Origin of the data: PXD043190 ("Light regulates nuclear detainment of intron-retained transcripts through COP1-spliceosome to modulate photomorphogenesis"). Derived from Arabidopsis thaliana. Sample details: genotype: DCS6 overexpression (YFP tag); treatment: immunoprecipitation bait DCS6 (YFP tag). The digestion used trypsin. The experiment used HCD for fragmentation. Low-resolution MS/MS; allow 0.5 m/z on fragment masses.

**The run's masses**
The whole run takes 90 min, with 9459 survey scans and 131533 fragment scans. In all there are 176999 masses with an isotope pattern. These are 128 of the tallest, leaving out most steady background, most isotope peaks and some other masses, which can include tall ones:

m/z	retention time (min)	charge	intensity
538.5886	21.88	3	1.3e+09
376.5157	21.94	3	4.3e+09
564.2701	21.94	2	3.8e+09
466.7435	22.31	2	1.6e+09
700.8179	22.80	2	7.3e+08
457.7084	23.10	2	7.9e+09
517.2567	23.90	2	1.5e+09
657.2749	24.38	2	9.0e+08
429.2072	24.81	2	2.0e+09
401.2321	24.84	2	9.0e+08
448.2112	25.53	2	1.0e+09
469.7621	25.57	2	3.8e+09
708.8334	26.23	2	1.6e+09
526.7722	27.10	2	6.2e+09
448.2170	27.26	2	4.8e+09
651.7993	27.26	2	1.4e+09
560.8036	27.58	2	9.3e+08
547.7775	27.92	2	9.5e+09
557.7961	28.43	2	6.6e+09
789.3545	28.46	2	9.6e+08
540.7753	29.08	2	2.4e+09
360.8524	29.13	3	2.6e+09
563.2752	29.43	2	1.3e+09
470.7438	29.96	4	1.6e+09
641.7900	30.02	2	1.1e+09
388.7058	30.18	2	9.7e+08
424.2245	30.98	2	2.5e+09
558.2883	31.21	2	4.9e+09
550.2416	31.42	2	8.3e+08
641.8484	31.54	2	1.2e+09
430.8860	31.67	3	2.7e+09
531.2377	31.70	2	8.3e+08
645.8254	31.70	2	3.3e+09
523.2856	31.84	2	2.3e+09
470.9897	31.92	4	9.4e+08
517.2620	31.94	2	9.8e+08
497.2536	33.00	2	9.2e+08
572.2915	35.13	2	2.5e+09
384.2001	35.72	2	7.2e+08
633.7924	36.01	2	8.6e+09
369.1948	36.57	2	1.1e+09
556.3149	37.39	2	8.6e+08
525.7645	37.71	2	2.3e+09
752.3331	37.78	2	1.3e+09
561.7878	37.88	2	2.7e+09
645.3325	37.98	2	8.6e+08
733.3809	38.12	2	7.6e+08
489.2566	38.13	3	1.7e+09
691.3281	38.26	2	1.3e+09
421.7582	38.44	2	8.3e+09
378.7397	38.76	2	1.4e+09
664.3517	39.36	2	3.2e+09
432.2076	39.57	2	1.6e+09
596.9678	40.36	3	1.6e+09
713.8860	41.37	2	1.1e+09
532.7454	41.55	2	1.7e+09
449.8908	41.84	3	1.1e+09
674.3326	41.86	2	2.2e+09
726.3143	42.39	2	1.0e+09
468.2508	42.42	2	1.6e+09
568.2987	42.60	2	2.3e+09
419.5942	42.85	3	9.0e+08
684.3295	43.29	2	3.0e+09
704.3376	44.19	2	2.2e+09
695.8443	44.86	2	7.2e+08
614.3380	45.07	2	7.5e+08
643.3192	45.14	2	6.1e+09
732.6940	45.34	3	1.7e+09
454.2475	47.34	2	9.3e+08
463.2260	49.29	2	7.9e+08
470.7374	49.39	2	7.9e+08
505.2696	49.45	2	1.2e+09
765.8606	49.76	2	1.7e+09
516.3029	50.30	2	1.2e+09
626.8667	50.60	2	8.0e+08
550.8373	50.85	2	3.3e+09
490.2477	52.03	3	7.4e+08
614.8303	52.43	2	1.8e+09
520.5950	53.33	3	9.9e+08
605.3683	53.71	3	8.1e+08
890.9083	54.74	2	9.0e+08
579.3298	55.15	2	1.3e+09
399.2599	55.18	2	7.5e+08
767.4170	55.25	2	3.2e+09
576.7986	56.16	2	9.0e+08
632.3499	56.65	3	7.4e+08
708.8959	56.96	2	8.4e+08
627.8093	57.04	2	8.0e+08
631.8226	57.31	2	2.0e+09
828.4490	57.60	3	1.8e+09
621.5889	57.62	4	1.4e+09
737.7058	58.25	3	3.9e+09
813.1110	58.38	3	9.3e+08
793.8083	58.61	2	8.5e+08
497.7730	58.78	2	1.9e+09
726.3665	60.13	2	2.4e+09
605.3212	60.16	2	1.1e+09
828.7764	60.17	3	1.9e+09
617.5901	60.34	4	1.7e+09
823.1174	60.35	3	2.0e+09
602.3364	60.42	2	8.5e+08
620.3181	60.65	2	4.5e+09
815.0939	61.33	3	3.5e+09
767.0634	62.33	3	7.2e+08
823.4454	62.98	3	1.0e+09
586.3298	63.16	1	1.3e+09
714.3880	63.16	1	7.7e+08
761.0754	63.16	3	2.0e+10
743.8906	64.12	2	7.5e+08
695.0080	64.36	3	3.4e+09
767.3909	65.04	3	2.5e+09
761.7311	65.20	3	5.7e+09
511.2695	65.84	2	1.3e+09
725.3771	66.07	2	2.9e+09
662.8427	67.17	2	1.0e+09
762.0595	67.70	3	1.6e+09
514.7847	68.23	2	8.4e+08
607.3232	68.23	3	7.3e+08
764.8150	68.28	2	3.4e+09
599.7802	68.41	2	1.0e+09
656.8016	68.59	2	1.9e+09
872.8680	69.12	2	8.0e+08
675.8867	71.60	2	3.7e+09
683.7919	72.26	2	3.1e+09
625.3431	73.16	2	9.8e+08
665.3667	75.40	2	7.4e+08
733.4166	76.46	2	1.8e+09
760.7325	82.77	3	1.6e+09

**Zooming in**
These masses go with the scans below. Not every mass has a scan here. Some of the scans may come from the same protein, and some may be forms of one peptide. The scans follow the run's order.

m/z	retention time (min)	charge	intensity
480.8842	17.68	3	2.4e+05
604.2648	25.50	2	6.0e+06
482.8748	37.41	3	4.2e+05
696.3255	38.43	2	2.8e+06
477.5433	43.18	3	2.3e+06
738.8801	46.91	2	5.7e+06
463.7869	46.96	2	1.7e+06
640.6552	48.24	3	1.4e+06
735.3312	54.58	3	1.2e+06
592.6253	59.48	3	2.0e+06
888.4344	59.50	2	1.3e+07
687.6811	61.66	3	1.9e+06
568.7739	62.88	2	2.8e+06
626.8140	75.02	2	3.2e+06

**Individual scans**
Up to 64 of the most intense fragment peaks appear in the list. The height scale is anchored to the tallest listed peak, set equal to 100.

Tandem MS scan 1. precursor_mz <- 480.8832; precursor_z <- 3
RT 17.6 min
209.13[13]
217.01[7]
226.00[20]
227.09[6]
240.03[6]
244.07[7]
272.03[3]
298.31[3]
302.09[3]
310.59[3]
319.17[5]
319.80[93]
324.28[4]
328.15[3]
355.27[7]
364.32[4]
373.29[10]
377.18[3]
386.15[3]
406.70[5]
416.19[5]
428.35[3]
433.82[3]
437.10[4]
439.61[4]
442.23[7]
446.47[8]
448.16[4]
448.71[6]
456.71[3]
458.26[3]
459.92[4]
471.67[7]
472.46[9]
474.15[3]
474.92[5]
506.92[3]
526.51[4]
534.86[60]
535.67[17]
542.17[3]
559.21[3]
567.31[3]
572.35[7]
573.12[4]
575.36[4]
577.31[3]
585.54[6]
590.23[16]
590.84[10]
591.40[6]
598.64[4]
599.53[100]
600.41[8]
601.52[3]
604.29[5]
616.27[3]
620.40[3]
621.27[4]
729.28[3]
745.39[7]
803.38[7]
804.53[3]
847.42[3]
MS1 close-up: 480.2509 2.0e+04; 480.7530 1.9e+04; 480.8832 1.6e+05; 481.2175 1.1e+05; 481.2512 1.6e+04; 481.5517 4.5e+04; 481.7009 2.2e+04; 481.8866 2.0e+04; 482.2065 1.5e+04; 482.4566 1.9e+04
Leading candidate: DKEGEEDYRGSR, probability 99%
Protein: hypothetical protein (AXX17_At1g50880, A0A178WKB3)
Peak labels: 319.17 (y3+) | 319.80 (y5++) | 534.86 (y9++) | 599.53 (y10++) | 373.29 (b3+) | 559.21 (b5+) | 803.38 (b7+) | 226.00 (b2-H2O+) | 590.23 (b10++ or y10-H2O++) | 804.53 (b7+ isotope)

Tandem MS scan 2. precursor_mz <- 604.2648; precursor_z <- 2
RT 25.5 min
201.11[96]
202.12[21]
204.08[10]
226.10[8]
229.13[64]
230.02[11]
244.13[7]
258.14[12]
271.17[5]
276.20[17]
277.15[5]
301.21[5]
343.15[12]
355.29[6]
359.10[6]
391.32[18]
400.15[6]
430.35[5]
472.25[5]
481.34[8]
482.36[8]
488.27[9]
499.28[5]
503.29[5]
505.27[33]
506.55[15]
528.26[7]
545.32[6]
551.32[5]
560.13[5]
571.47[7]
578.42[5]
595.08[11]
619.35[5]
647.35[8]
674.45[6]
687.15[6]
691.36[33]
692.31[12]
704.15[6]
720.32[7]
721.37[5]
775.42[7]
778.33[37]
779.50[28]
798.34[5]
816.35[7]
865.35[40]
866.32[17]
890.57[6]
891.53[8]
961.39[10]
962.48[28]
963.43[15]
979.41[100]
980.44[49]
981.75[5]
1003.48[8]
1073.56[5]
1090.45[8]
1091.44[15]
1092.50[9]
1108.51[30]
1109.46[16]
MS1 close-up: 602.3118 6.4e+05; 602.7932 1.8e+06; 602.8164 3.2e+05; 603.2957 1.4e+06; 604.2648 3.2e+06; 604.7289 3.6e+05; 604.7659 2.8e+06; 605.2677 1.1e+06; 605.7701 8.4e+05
Leading candidate: VENSSWNDEK, probability 99%
Protein: Magnesium-chelatase subunit ChlH, chloroplastic (CHLH, Q9FNB0)
Peak labels: 276.20 (y2+) | 391.32 (y3+) | 505.27 (y4+) | 691.36 (y5+) | 778.33 (y6+) | 865.35 (y7+) | 979.41 (y8+) | 1108.51 (y9+) | 229.13 (b2+) | 343.15 (b3+) | 430.35 (b4+) | 258.14 (y2-H2O+) | 488.27 (y4-NH3+) | 961.39 (y8-H2O+) | 962.48 (y8-NH3+) | 1090.45 (y9-H2O+) | 1091.44 (y9-NH3+) | 499.28 (b5-H2O+) | 201.11 (a2+) | 692.31 (y5+ isotope) | 866.32 (y7+ isotope) | 963.43 (y8-NH3+ isotope) | 980.44 (y8+ isotope) | 1092.50 (y9-NH3+ isotope) | 1109.46 (y9+ isotope)

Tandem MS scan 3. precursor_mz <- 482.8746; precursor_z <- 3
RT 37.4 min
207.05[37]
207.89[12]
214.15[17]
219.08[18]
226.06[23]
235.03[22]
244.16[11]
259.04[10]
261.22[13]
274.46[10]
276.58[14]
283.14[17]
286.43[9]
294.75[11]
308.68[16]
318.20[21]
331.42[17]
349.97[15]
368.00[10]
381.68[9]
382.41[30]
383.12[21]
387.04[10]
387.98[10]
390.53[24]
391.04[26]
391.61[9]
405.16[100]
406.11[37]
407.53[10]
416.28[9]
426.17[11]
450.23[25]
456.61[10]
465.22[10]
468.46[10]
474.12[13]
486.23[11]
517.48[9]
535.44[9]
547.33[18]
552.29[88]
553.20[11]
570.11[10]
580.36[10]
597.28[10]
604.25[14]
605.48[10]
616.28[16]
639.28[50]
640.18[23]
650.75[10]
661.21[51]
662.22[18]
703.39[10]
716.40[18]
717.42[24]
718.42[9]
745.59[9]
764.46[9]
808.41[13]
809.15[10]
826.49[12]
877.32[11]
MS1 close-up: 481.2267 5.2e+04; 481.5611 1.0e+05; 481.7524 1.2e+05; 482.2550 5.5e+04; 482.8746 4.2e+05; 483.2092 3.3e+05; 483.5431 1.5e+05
Leading candidate: FM(ox)HDNFSFSGNK, probability 99%
Protein: Uncharacterized protein (C24_LOCUS13173, A0A5S9XDM0)
Peak labels: 261.22 (y2+) | 318.20 (y3+) | 405.16 (y4+) | 552.29 (y5+) | 639.28 (y6+) | 661.21 (b5+) | 244.16 (y2-NH3+) | 877.32 (b7-H2O+) | 650.75 (b11++ or y11++) | 406.11 (y4+ isotope) | 553.20 (y5+ isotope) | 640.18 (y6+ isotope) | 662.22 (b5+ isotope)

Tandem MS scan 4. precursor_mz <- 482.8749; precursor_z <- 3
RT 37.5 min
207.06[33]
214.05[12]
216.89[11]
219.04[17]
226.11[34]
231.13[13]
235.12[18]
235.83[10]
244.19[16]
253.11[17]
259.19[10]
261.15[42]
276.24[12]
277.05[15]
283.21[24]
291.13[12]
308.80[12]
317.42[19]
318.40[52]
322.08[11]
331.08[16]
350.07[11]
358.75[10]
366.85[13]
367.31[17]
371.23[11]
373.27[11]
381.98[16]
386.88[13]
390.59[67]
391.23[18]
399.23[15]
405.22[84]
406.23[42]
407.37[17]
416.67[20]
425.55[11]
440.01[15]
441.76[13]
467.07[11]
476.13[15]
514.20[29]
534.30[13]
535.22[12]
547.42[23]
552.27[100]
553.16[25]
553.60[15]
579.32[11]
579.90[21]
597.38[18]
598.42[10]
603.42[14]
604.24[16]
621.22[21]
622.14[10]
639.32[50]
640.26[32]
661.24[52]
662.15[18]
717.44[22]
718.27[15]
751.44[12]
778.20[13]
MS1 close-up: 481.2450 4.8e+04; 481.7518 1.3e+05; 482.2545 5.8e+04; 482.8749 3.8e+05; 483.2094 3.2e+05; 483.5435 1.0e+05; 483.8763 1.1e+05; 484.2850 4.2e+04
The same precursor as scan 3 and at about the same time. The peaks in common include that scan's b5+, y2+, y4+, y5+ and y6+.
Leading candidate: FM(ox)HDNFSFSGNK, probability 99%
Protein: Uncharacterized protein (C24_LOCUS13173, A0A5S9XDM0)
Peak labels: 261.15 (y2+) | 405.22 (y4+) | 552.27 (y5+) | 639.32 (y6+) | 661.24 (b5+) | 331.08 (b5++) | 534.30 (y5-H2O+) | 553.16 (y5+ isotope) | 662.15 (b5+ isotope)

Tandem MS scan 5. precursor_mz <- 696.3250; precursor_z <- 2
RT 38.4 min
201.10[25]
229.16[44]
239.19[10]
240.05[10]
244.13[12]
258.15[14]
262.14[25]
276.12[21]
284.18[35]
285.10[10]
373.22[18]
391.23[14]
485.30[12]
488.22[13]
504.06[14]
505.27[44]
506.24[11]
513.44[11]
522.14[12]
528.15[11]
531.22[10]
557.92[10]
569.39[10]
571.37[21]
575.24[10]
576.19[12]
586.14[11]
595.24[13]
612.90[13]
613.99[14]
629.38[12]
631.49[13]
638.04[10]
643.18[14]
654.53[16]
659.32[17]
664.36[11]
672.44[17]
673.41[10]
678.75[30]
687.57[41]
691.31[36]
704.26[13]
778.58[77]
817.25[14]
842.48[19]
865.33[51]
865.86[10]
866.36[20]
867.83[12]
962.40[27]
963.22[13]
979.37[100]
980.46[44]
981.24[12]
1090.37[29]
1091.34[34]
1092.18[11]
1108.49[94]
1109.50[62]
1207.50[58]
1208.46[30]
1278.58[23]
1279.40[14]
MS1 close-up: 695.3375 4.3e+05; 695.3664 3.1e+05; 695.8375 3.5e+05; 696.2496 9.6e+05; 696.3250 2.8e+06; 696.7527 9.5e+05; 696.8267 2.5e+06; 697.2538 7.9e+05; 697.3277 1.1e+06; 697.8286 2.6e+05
Relative to scan 2, the neutral mass is about 184.12 Da heavier. The peaks in common include that scan's y2+, y3+, y4+, y5+, y7+, y8+ and y9+.
Leading candidate: LAVENSSWNDEK, probability 99%
Protein: Magnesium-chelatase subunit ChlH, chloroplastic (CHLH, Q9FNB0)
Peak labels: 276.12 (y2+) | 391.23 (y3+) | 505.27 (y4+) | 691.31 (y5+) | 865.33 (y7+) | 979.37 (y8+) | 1108.49 (y9+) | 1207.50 (y10+) | 1278.58 (y11+) | 284.18 (b3+) | 258.15 (y2-H2O+) | 488.22 (y4-NH3+) | 962.40 (y8-NH3+) | 687.57 (precursor-H2O++) | 506.24 (y4+ isotope) | 963.22 (y8-NH3+ isotope) | 980.46 (y8+ isotope) | 1109.50 (y9+ isotope) | 1208.46 (y10+ isotope) | 1279.40 (y11+ isotope)

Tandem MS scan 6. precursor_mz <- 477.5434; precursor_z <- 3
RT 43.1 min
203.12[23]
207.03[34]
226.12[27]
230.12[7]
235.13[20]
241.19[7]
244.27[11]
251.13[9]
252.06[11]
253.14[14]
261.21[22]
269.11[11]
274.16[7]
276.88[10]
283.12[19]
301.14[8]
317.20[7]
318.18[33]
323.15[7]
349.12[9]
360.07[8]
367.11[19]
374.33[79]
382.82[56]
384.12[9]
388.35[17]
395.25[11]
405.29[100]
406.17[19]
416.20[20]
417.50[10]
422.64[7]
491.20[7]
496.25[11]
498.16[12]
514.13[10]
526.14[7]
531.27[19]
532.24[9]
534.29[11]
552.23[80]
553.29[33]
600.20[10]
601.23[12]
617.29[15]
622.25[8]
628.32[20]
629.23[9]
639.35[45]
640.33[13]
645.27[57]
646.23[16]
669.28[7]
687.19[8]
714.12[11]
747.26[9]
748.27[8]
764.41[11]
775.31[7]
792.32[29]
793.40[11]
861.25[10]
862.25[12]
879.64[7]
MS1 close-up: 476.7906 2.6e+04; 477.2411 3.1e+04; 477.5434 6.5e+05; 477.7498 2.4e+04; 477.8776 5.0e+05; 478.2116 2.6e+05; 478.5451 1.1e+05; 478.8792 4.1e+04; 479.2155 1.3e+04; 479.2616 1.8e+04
Against scan 3, this peptide measures about 15.99 Da lighter. Shared peaks include scan 3's y2+, y3+, y4+, y5+ and y6+. Moved by the same mass: scan 3's b5+ to 645.27.
Leading candidate: FMHDNFSFSGNK, probability 99%
Protein: Uncharacterized protein (C24_LOCUS13173, A0A5S9XDM0)
Peak labels: 261.21 (y2+) | 318.18 (y3+) | 405.29 (y4+) | 203.12 (y4++) | 552.23 (y5+) | 276.88 (y5++) | 639.35 (y6+) | 416.20 (b3+) | 531.27 (b4+) | 645.27 (b5+) | 323.15 (b5++) | 792.32 (b6+) | 301.14 (y3-NH3+) | 534.29 (y5-H2O+) | 622.25 (y6-NH3+) | 775.31 (b6-NH3+) | 251.13 (a2+) | 617.29 (a5+) | 406.17 (y4+ isotope) | 532.24 (b4+ isotope) | 553.29 (y5+ isotope) | 640.33 (y6+ isotope) | 646.23 (b5+ isotope) | 793.40 (b6+ isotope)

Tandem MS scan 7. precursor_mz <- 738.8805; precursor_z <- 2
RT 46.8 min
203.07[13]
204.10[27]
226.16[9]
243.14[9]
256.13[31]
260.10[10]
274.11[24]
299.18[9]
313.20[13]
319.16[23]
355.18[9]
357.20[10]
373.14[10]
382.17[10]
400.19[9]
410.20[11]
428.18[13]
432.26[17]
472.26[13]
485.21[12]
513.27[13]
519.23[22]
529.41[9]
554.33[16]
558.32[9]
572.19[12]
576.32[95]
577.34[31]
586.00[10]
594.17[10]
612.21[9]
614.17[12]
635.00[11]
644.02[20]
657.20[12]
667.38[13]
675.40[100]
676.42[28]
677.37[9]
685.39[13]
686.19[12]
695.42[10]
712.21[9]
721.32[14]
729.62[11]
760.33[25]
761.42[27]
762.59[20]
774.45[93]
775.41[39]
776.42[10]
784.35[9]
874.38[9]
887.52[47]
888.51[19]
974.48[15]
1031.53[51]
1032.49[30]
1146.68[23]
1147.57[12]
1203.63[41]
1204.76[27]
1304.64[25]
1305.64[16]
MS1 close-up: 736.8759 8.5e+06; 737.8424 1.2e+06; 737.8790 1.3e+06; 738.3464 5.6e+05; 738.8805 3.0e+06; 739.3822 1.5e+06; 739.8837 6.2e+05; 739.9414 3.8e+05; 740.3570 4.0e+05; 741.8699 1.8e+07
Leading candidate: ATTGDGSIVVGSLDGK, probability 99%
Protein: Uncharacterized protein (C24_LOCUS13173, A0A5S9XDM0)
Peak labels: 204.10 (y2+) | 319.16 (y3+) | 432.26 (y4+) | 519.23 (y5+) | 576.32 (y6+) | 675.40 (y7+) | 774.45 (y8+) | 887.52 (y9+) | 974.48 (y10+) | 1031.53 (y11+) | 1146.68 (y12+) | 1203.63 (y13+) | 1304.64 (y14+) | 274.11 (b3+) | 558.32 (y6-H2O+) | 256.13 (b3-H2O+) | 313.20 (b4-H2O+) | 428.18 (b5-H2O+) | 485.21 (b6-H2O+) | 572.19 (b7-H2O+) | 685.39 (b8-H2O+) | 784.35 (b9-H2O+) | 577.34 (y6+ isotope) | 676.42 (y7+ isotope) | 775.41 (y8+ isotope) | 888.51 (y9+ isotope) | 1032.49 (y11+ isotope) | 1147.57 (y12+ isotope) | 1204.76 (y13+ isotope) | 1305.64 (y14+ isotope)

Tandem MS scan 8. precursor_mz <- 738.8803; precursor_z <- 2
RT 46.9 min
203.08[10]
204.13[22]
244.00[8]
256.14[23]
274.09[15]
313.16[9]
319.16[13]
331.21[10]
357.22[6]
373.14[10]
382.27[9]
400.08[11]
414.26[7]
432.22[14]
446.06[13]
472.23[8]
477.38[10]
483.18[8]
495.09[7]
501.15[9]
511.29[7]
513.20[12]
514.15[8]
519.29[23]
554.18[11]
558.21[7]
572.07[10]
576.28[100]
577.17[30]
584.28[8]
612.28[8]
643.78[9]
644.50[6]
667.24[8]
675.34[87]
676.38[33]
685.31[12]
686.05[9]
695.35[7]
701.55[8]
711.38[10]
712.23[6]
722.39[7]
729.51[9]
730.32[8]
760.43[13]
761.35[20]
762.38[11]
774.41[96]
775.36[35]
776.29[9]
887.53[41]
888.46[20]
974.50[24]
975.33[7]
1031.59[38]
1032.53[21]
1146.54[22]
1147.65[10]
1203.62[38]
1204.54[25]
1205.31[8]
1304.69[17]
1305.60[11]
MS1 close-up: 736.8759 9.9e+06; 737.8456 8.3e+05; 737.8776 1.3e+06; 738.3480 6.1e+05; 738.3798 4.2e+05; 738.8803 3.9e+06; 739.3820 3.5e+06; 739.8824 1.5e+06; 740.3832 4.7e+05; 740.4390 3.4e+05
The same precursor as scan 7 and at about the same time. Recurring here: that scan's y7+, y8+, y9+, y10+, y11+, y12+, y13+ and y14+.
Leading candidate: ATTGDGSIVVGSLDGK, probability 99%
Protein: Uncharacterized protein (C24_LOCUS13173, A0A5S9XDM0)
Peak labels: 204.13 (y2+) | 319.16 (y3+) | 432.22 (y4+) | 519.29 (y5+) | 576.28 (y6+) | 675.34 (y7+) | 774.41 (y8+) | 887.53 (y9+) | 974.50 (y10+) | 1031.59 (y11+) | 1146.54 (y12+) | 1203.62 (y13+) | 1304.69 (y14+) | 274.09 (b3+) | 331.21 (b4+) | 446.06 (b5+) | 414.26 (y4-H2O+) | 501.15 (y5-H2O+) | 558.21 (y6-H2O+) | 256.14 (b3-H2O+) | 313.16 (b4-H2O+) | 685.31 (b8-H2O+) | 577.17 (y6+ isotope) | 676.38 (y7+ isotope) | 775.36 (y8+ isotope) | 888.46 (y9+ isotope) | 975.33 (y10+ isotope) | 1032.53 (y11+ isotope) | 1147.65 (y12+ isotope) | 1204.54 (y13+ isotope) | 1305.60 (y14+ isotope)

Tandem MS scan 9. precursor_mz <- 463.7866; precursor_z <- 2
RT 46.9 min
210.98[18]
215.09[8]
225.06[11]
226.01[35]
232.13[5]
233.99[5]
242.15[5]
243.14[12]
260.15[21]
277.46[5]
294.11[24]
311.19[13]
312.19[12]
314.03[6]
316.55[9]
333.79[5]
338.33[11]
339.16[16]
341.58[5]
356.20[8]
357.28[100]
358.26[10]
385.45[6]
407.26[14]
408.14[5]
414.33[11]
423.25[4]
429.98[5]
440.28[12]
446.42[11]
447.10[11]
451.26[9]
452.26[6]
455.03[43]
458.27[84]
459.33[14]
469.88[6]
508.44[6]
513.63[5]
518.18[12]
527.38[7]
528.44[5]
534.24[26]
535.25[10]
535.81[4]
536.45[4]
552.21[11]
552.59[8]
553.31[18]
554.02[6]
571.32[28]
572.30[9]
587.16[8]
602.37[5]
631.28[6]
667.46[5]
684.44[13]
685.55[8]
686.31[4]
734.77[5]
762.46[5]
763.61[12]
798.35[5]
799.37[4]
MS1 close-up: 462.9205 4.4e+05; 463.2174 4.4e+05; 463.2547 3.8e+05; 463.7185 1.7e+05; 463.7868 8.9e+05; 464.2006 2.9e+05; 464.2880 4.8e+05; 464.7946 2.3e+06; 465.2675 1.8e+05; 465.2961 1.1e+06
Leading candidate: QNLLTPLK, probability 99%
Peak labels: 260.15 (y2+) | 357.28 (y3+) | 458.27 (y4+) | 571.32 (y5+) | 684.44 (y6+) | 243.14 (b2+) | 356.20 (b3+) | 242.15 (y2-H2O+) | 440.28 (y4-H2O+) | 225.06 (b2-H2O+) | 226.01 (b2-NH3+) | 339.16 (b3-NH3+) | 451.26 (b4-H2O+) | 552.21 (b5-H2O+) | 762.46 (b7-H2O+) | 215.09 (a2+) | 553.31 (b5-NH3+ or y5-H2O+) | 455.03 (precursor-H2O++) | 358.26 (y3+ isotope) | 459.33 (y4+ isotope) | 572.30 (y5+ isotope)

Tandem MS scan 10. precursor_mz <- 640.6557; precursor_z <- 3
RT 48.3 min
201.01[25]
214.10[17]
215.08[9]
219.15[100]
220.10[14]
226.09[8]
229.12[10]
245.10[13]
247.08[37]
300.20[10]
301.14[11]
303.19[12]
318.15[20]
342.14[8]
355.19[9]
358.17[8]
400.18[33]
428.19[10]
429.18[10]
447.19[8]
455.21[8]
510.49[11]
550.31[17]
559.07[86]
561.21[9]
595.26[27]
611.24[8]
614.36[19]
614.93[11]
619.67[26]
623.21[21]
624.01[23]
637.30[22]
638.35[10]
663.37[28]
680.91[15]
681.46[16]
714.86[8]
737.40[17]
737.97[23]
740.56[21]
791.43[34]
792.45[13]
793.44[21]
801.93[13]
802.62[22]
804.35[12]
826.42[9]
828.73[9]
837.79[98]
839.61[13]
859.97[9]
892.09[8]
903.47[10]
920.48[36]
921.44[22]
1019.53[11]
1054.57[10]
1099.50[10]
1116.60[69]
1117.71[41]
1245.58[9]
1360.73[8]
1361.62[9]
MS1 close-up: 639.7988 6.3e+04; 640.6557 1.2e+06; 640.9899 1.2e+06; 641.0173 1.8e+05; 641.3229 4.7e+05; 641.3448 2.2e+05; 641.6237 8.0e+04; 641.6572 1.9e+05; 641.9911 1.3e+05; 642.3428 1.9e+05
Leading candidate: M(ox)VAELDEPVEQNFVRK, probability 99%
Protein: Magnesium-chelatase subunit ChlH, chloroplastic (CHLH, Q9FNB0)
Peak labels: 303.19 (y2+) | 663.37 (y5+) | 791.43 (y6+) | 920.48 (y7+) | 1019.53 (y8+) | 510.49 (y8++) | 1116.60 (y9+) | 559.07 (y9++) | 1245.58 (y10+) | 623.21 (y10++) | 1360.73 (y11+) | 680.91 (y11++) | 737.40 (y12++) | 801.93 (y13++) | 837.79 (y14++) | 247.08 (b2+) | 318.15 (b3+) | 447.19 (b4+) | 804.35 (b7+) | 903.47 (y7-NH3+) | 614.36 (y10-H2O++) | 229.12 (b2-H2O+) | 300.20 (b3-H2O+) | 219.15 (a2+) | 792.45 (y6+ isotope) | 921.44 (y7+ isotope) | 1117.71 (y9+ isotope)

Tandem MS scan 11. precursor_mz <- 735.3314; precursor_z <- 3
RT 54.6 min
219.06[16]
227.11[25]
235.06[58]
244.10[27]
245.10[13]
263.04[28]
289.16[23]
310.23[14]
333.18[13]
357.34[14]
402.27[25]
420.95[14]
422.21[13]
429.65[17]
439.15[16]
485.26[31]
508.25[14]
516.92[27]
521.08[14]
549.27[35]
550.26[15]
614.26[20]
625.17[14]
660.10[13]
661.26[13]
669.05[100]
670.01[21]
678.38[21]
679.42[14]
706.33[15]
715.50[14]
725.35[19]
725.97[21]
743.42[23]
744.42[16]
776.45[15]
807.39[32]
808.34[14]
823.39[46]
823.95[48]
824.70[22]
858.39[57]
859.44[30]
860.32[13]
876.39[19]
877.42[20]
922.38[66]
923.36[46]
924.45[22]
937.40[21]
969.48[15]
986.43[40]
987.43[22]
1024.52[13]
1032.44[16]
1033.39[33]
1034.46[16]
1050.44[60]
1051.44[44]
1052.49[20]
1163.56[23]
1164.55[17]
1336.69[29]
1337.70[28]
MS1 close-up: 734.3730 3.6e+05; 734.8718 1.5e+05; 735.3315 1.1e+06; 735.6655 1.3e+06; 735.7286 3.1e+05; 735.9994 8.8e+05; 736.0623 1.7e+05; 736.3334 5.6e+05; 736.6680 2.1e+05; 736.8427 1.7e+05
Leading candidate: VYEEANSTFIQDEEM(ox)LNR, probability 99%
Protein: Magnesium-chelatase subunit ChlH, chloroplastic (CHLH, Q9FNB0)
Peak labels: 289.16 (y2+) | 402.27 (y3+) | 549.27 (y4+) | 678.38 (y5+) | 807.39 (y6+) | 922.38 (y7+) | 1050.44 (y8+) | 1163.56 (y9+) | 263.04 (b2+) | 1032.44 (y8-H2O+) | 1033.39 (y8-NH3+) | 876.39 (b8-H2O+) | 877.42 (b8-NH3+) | 235.06 (a2+) | 521.08 (b4+ or b9++) | 706.33 (b6+ or y11++) | 550.26 (y4+ isotope) | 808.34 (y6+ isotope) | 923.36 (y7+ isotope) | 1034.46 (y8-NH3+ isotope) | 1051.44 (y8+ isotope) | 1164.55 (y9+ isotope)

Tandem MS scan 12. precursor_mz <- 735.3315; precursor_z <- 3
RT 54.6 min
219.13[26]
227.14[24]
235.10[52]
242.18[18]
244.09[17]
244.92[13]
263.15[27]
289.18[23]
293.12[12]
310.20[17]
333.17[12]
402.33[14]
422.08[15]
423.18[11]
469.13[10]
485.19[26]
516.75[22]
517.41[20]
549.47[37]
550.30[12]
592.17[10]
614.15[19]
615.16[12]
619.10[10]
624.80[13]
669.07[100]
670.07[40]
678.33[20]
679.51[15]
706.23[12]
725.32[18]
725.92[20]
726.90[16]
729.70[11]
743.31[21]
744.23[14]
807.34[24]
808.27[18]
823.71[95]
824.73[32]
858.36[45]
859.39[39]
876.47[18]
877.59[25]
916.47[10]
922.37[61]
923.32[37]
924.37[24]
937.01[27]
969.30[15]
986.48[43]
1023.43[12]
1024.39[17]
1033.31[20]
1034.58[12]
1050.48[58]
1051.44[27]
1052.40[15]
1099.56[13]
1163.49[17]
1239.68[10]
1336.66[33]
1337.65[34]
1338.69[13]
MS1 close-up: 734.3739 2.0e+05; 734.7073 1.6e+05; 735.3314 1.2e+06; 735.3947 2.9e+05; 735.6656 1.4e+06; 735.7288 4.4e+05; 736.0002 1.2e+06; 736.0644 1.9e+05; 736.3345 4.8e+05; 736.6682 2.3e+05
Same precursor as scan 11 and at about the same time. Recurring here: scan 11's y2+, y3+, y4+, y5+, y6+, y7+, y8+ and y9+.
Leading candidate: VYEEANSTFIQDEEM(ox)LNR, probability 99%
Protein: Magnesium-chelatase subunit ChlH, chloroplastic (CHLH, Q9FNB0)
Peak labels: 289.18 (y2+) | 402.33 (y3+) | 549.47 (y4+) | 678.33 (y5+) | 807.34 (y6+) | 922.37 (y7+) | 1050.48 (y8+) | 1163.49 (y9+) | 263.15 (b2+) | 592.17 (b5+) | 876.47 (b8-H2O+) | 1023.43 (b9-H2O+) | 235.10 (a2+) | 706.23 (b6+ or y11++) | 550.30 (y4+ isotope) | 923.32 (y7+ isotope) | 1051.44 (y8+ isotope)

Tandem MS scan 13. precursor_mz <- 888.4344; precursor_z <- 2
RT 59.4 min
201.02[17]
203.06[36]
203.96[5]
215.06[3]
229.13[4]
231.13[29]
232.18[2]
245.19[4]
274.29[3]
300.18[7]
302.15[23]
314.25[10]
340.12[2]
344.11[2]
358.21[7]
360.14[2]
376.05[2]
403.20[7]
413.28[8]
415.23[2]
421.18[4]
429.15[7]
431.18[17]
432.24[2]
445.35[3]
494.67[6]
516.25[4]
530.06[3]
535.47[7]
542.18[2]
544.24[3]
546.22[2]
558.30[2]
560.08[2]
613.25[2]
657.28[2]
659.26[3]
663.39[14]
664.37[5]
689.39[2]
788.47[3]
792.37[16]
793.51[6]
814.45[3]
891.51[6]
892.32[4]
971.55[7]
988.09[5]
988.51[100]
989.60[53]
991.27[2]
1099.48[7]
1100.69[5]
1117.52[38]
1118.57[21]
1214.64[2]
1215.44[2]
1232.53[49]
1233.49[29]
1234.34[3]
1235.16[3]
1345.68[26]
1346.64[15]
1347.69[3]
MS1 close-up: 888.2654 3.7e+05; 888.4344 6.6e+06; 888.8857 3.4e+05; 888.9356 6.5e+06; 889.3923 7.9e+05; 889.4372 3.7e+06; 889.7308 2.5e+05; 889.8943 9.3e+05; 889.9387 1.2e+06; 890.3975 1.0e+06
Leading candidate: MVAELDEPVEQNFVR, probability 99%
Protein: Magnesium-chelatase subunit ChlH, chloroplastic (CHLH, Q9FNB0)
Peak labels: 421.18 (y3+) | 663.39 (y5+) | 792.37 (y6+) | 891.51 (y7+) | 988.51 (y8+) | 1117.52 (y9+) | 1232.53 (y10+) | 1345.68 (y11+) | 231.13 (b2+) | 302.15 (b3+) | 431.18 (b4+) | 544.24 (b5+) | 659.26 (b6+) | 788.47 (b7+) | 971.55 (y8-NH3+) | 1099.48 (y9-H2O+) | 1214.64 (y10-H2O+) | 413.28 (b4-H2O+) | 203.06 (a2+) | 516.25 (a5+) | 432.24 (b4+ isotope) | 664.37 (y5+ isotope) | 793.51 (y6+ isotope) | 989.60 (y8+ isotope) | 1118.57 (y9+ isotope) | 1215.44 (y10-H2O+ isotope) | 1233.49 (y10+ isotope) | 1346.64 (y11+ isotope)

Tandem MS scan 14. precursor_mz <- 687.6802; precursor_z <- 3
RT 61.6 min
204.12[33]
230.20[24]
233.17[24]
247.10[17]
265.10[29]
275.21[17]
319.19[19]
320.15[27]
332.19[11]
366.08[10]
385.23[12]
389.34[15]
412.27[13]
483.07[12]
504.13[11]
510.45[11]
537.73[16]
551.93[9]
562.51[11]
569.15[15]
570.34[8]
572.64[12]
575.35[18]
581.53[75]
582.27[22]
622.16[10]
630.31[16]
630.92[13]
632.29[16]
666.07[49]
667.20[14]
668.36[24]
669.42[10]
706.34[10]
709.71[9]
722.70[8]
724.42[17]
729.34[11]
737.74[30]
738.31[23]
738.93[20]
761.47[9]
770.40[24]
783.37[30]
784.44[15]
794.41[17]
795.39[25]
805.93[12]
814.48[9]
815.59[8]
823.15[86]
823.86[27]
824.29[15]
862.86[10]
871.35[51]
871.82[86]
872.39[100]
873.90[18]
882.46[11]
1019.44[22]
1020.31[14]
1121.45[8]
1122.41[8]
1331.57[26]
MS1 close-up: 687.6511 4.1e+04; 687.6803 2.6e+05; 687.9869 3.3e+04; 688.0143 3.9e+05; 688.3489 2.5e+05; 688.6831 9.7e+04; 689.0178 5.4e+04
Leading candidate: TAFPGLGSPITHVDVSYDGK, probability 99%
Protein: Uncharacterized protein (C24_LOCUS13173, A0A5S9XDM0)
Peak labels: 204.12 (y2+) | 319.19 (y3+) | 569.15 (y5+) | 668.36 (y6+) | 783.37 (y7+) | 882.46 (y8+) | 1019.44 (y9+) | 510.45 (y9++) | 666.07 (y12++) | 794.41 (y15++) | 823.15 (y16++) | 871.35 (y17++) | 320.15 (b3+) | 872.39 (b17++) | 551.93 (y10-H2O++) | 581.53 (y17+++ or b12-H2O++) | 669.42 (y6+ isotope) | 784.44 (y7+ isotope) | 1020.31 (y9+ isotope)

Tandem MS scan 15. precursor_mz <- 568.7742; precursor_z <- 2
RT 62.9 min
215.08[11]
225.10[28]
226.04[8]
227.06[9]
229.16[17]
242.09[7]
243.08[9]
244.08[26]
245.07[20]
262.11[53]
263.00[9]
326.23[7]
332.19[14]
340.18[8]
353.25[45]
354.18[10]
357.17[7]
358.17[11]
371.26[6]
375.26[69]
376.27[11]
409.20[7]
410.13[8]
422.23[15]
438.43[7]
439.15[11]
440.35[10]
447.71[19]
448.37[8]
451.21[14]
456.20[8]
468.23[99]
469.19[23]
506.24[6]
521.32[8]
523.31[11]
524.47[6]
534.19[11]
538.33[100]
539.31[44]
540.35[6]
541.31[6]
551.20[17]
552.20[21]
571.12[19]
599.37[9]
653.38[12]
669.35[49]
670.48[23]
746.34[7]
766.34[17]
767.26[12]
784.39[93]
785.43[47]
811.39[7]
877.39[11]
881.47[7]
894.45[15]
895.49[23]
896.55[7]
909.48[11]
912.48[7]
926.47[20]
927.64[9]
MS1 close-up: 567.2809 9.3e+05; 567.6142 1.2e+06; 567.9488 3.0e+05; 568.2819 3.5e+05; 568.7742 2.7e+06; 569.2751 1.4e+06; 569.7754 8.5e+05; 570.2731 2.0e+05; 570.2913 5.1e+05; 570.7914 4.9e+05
Leading candidate: (pyro)-QLQDMYLSR, probability 99%
Protein: Magnesium-chelatase subunit ChlH, chloroplastic (CHLH, Q9FNB0)
Peak labels: 262.11 (y2+) | 375.26 (y3+) | 538.33 (y4+) | 669.35 (y5+) | 784.39 (y6+) | 912.48 (y7+) | 225.10 (b2+) | 353.25 (b3+) | 468.23 (b4+) | 599.37 (b5+) | 357.17 (y3-H2O+) | 521.32 (y4-NH3+) | 326.23 (y5-H2O++) | 766.34 (y6-H2O+) | 894.45 (y7-H2O+) | 451.21 (b4-NH3+) | 354.18 (b3+ isotope) | 376.27 (y3+ isotope) | 469.19 (b4+ isotope) | 539.31 (y4+ isotope) | 670.48 (y5+ isotope) | 785.43 (y6+ isotope)

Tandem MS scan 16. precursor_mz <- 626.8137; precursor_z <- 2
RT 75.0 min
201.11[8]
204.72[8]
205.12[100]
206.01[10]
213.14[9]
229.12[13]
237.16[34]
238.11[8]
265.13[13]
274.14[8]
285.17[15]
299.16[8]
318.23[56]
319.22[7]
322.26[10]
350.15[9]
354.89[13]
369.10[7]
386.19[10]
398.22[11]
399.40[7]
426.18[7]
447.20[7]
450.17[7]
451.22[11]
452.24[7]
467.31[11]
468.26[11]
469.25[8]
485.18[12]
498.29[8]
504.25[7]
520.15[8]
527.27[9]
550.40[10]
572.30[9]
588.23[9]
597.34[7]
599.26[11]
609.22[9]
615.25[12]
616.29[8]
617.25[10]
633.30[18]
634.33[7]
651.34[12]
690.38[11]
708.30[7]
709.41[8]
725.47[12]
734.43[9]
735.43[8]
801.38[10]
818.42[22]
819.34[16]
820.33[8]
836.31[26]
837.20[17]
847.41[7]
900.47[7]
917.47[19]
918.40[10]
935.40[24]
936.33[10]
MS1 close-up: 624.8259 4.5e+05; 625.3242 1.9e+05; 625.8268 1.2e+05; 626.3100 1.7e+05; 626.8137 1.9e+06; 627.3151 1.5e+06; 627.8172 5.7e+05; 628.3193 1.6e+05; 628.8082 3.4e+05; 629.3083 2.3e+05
Leading candidate: TYGESLGQVLW, probability 99%
Protein: Magnesium-chelatase subunit ChlH, chloroplastic (CHLH, Q9FNB0)
Peak labels: 205.12 (y1+) | 318.23 (y2+) | 265.13 (b2+) | 322.26 (b3+) | 451.22 (b4+) | 651.34 (b6+) | 708.30 (b7+) | 836.31 (b8+) | 935.40 (b9+) | 527.27 (y4-H2O+) | 520.15 (b5-H2O+) | 633.30 (b6-H2O+) | 690.38 (b7-H2O+) | 818.42 (b8-H2O+) | 917.47 (b9-H2O+) | 237.16 (a2+) | 837.20 (b8+ isotope) | 936.33 (b9+ isotope)

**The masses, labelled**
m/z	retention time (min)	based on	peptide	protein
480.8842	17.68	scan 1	DKEGEEDYRGSR	hypothetical protein (A0A178WKB3)
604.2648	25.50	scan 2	VENSSWNDEK	CHLH
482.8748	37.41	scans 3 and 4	FM(ox)HDNFSFSGNK	Uncharacterized protein (A0A5S9XDM0)
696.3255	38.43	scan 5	LAVENSSWNDEK	CHLH
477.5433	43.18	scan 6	FMHDNFSFSGNK	Uncharacterized protein (A0A5S9XDM0)
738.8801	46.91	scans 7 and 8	ATTGDGSIVVGSLDGK	Uncharacterized protein (A0A5S9XDM0)
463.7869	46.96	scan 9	QNLLTPLK	-
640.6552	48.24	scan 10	M(ox)VAELDEPVEQNFVRK	CHLH
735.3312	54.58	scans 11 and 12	VYEEANSTFIQDEEM(ox)LNR	CHLH
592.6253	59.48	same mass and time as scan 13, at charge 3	MVAELDEPVEQNFVR	CHLH
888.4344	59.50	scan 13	MVAELDEPVEQNFVR	CHLH
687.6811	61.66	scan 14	TAFPGLGSPITHVDVSYDGK	Uncharacterized protein (A0A5S9XDM0)
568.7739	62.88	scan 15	(pyro)-QLQDMYLSR	CHLH
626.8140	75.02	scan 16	TYGESLGQVLW	CHLH

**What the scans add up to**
- Scans 2, 5, 10, 11, 12, 13, 15 and 16: 7 peptides of Magnesium-chelatase subunit ChlH, chloroplastic (CHLH, Q9FNB0). These scans cover residues 1040-1050, 1107-1122, 1156-1176 and 1313-1330 of its 1381 residues.
- Scans 3, 4, 6, 7, 8 and 14: 3 peptides of Uncharacterized protein (C24_LOCUS13173, A0A5S9XDM0). These scans cover residues 440-455, 469-488 and 614-625 of its 649 residues.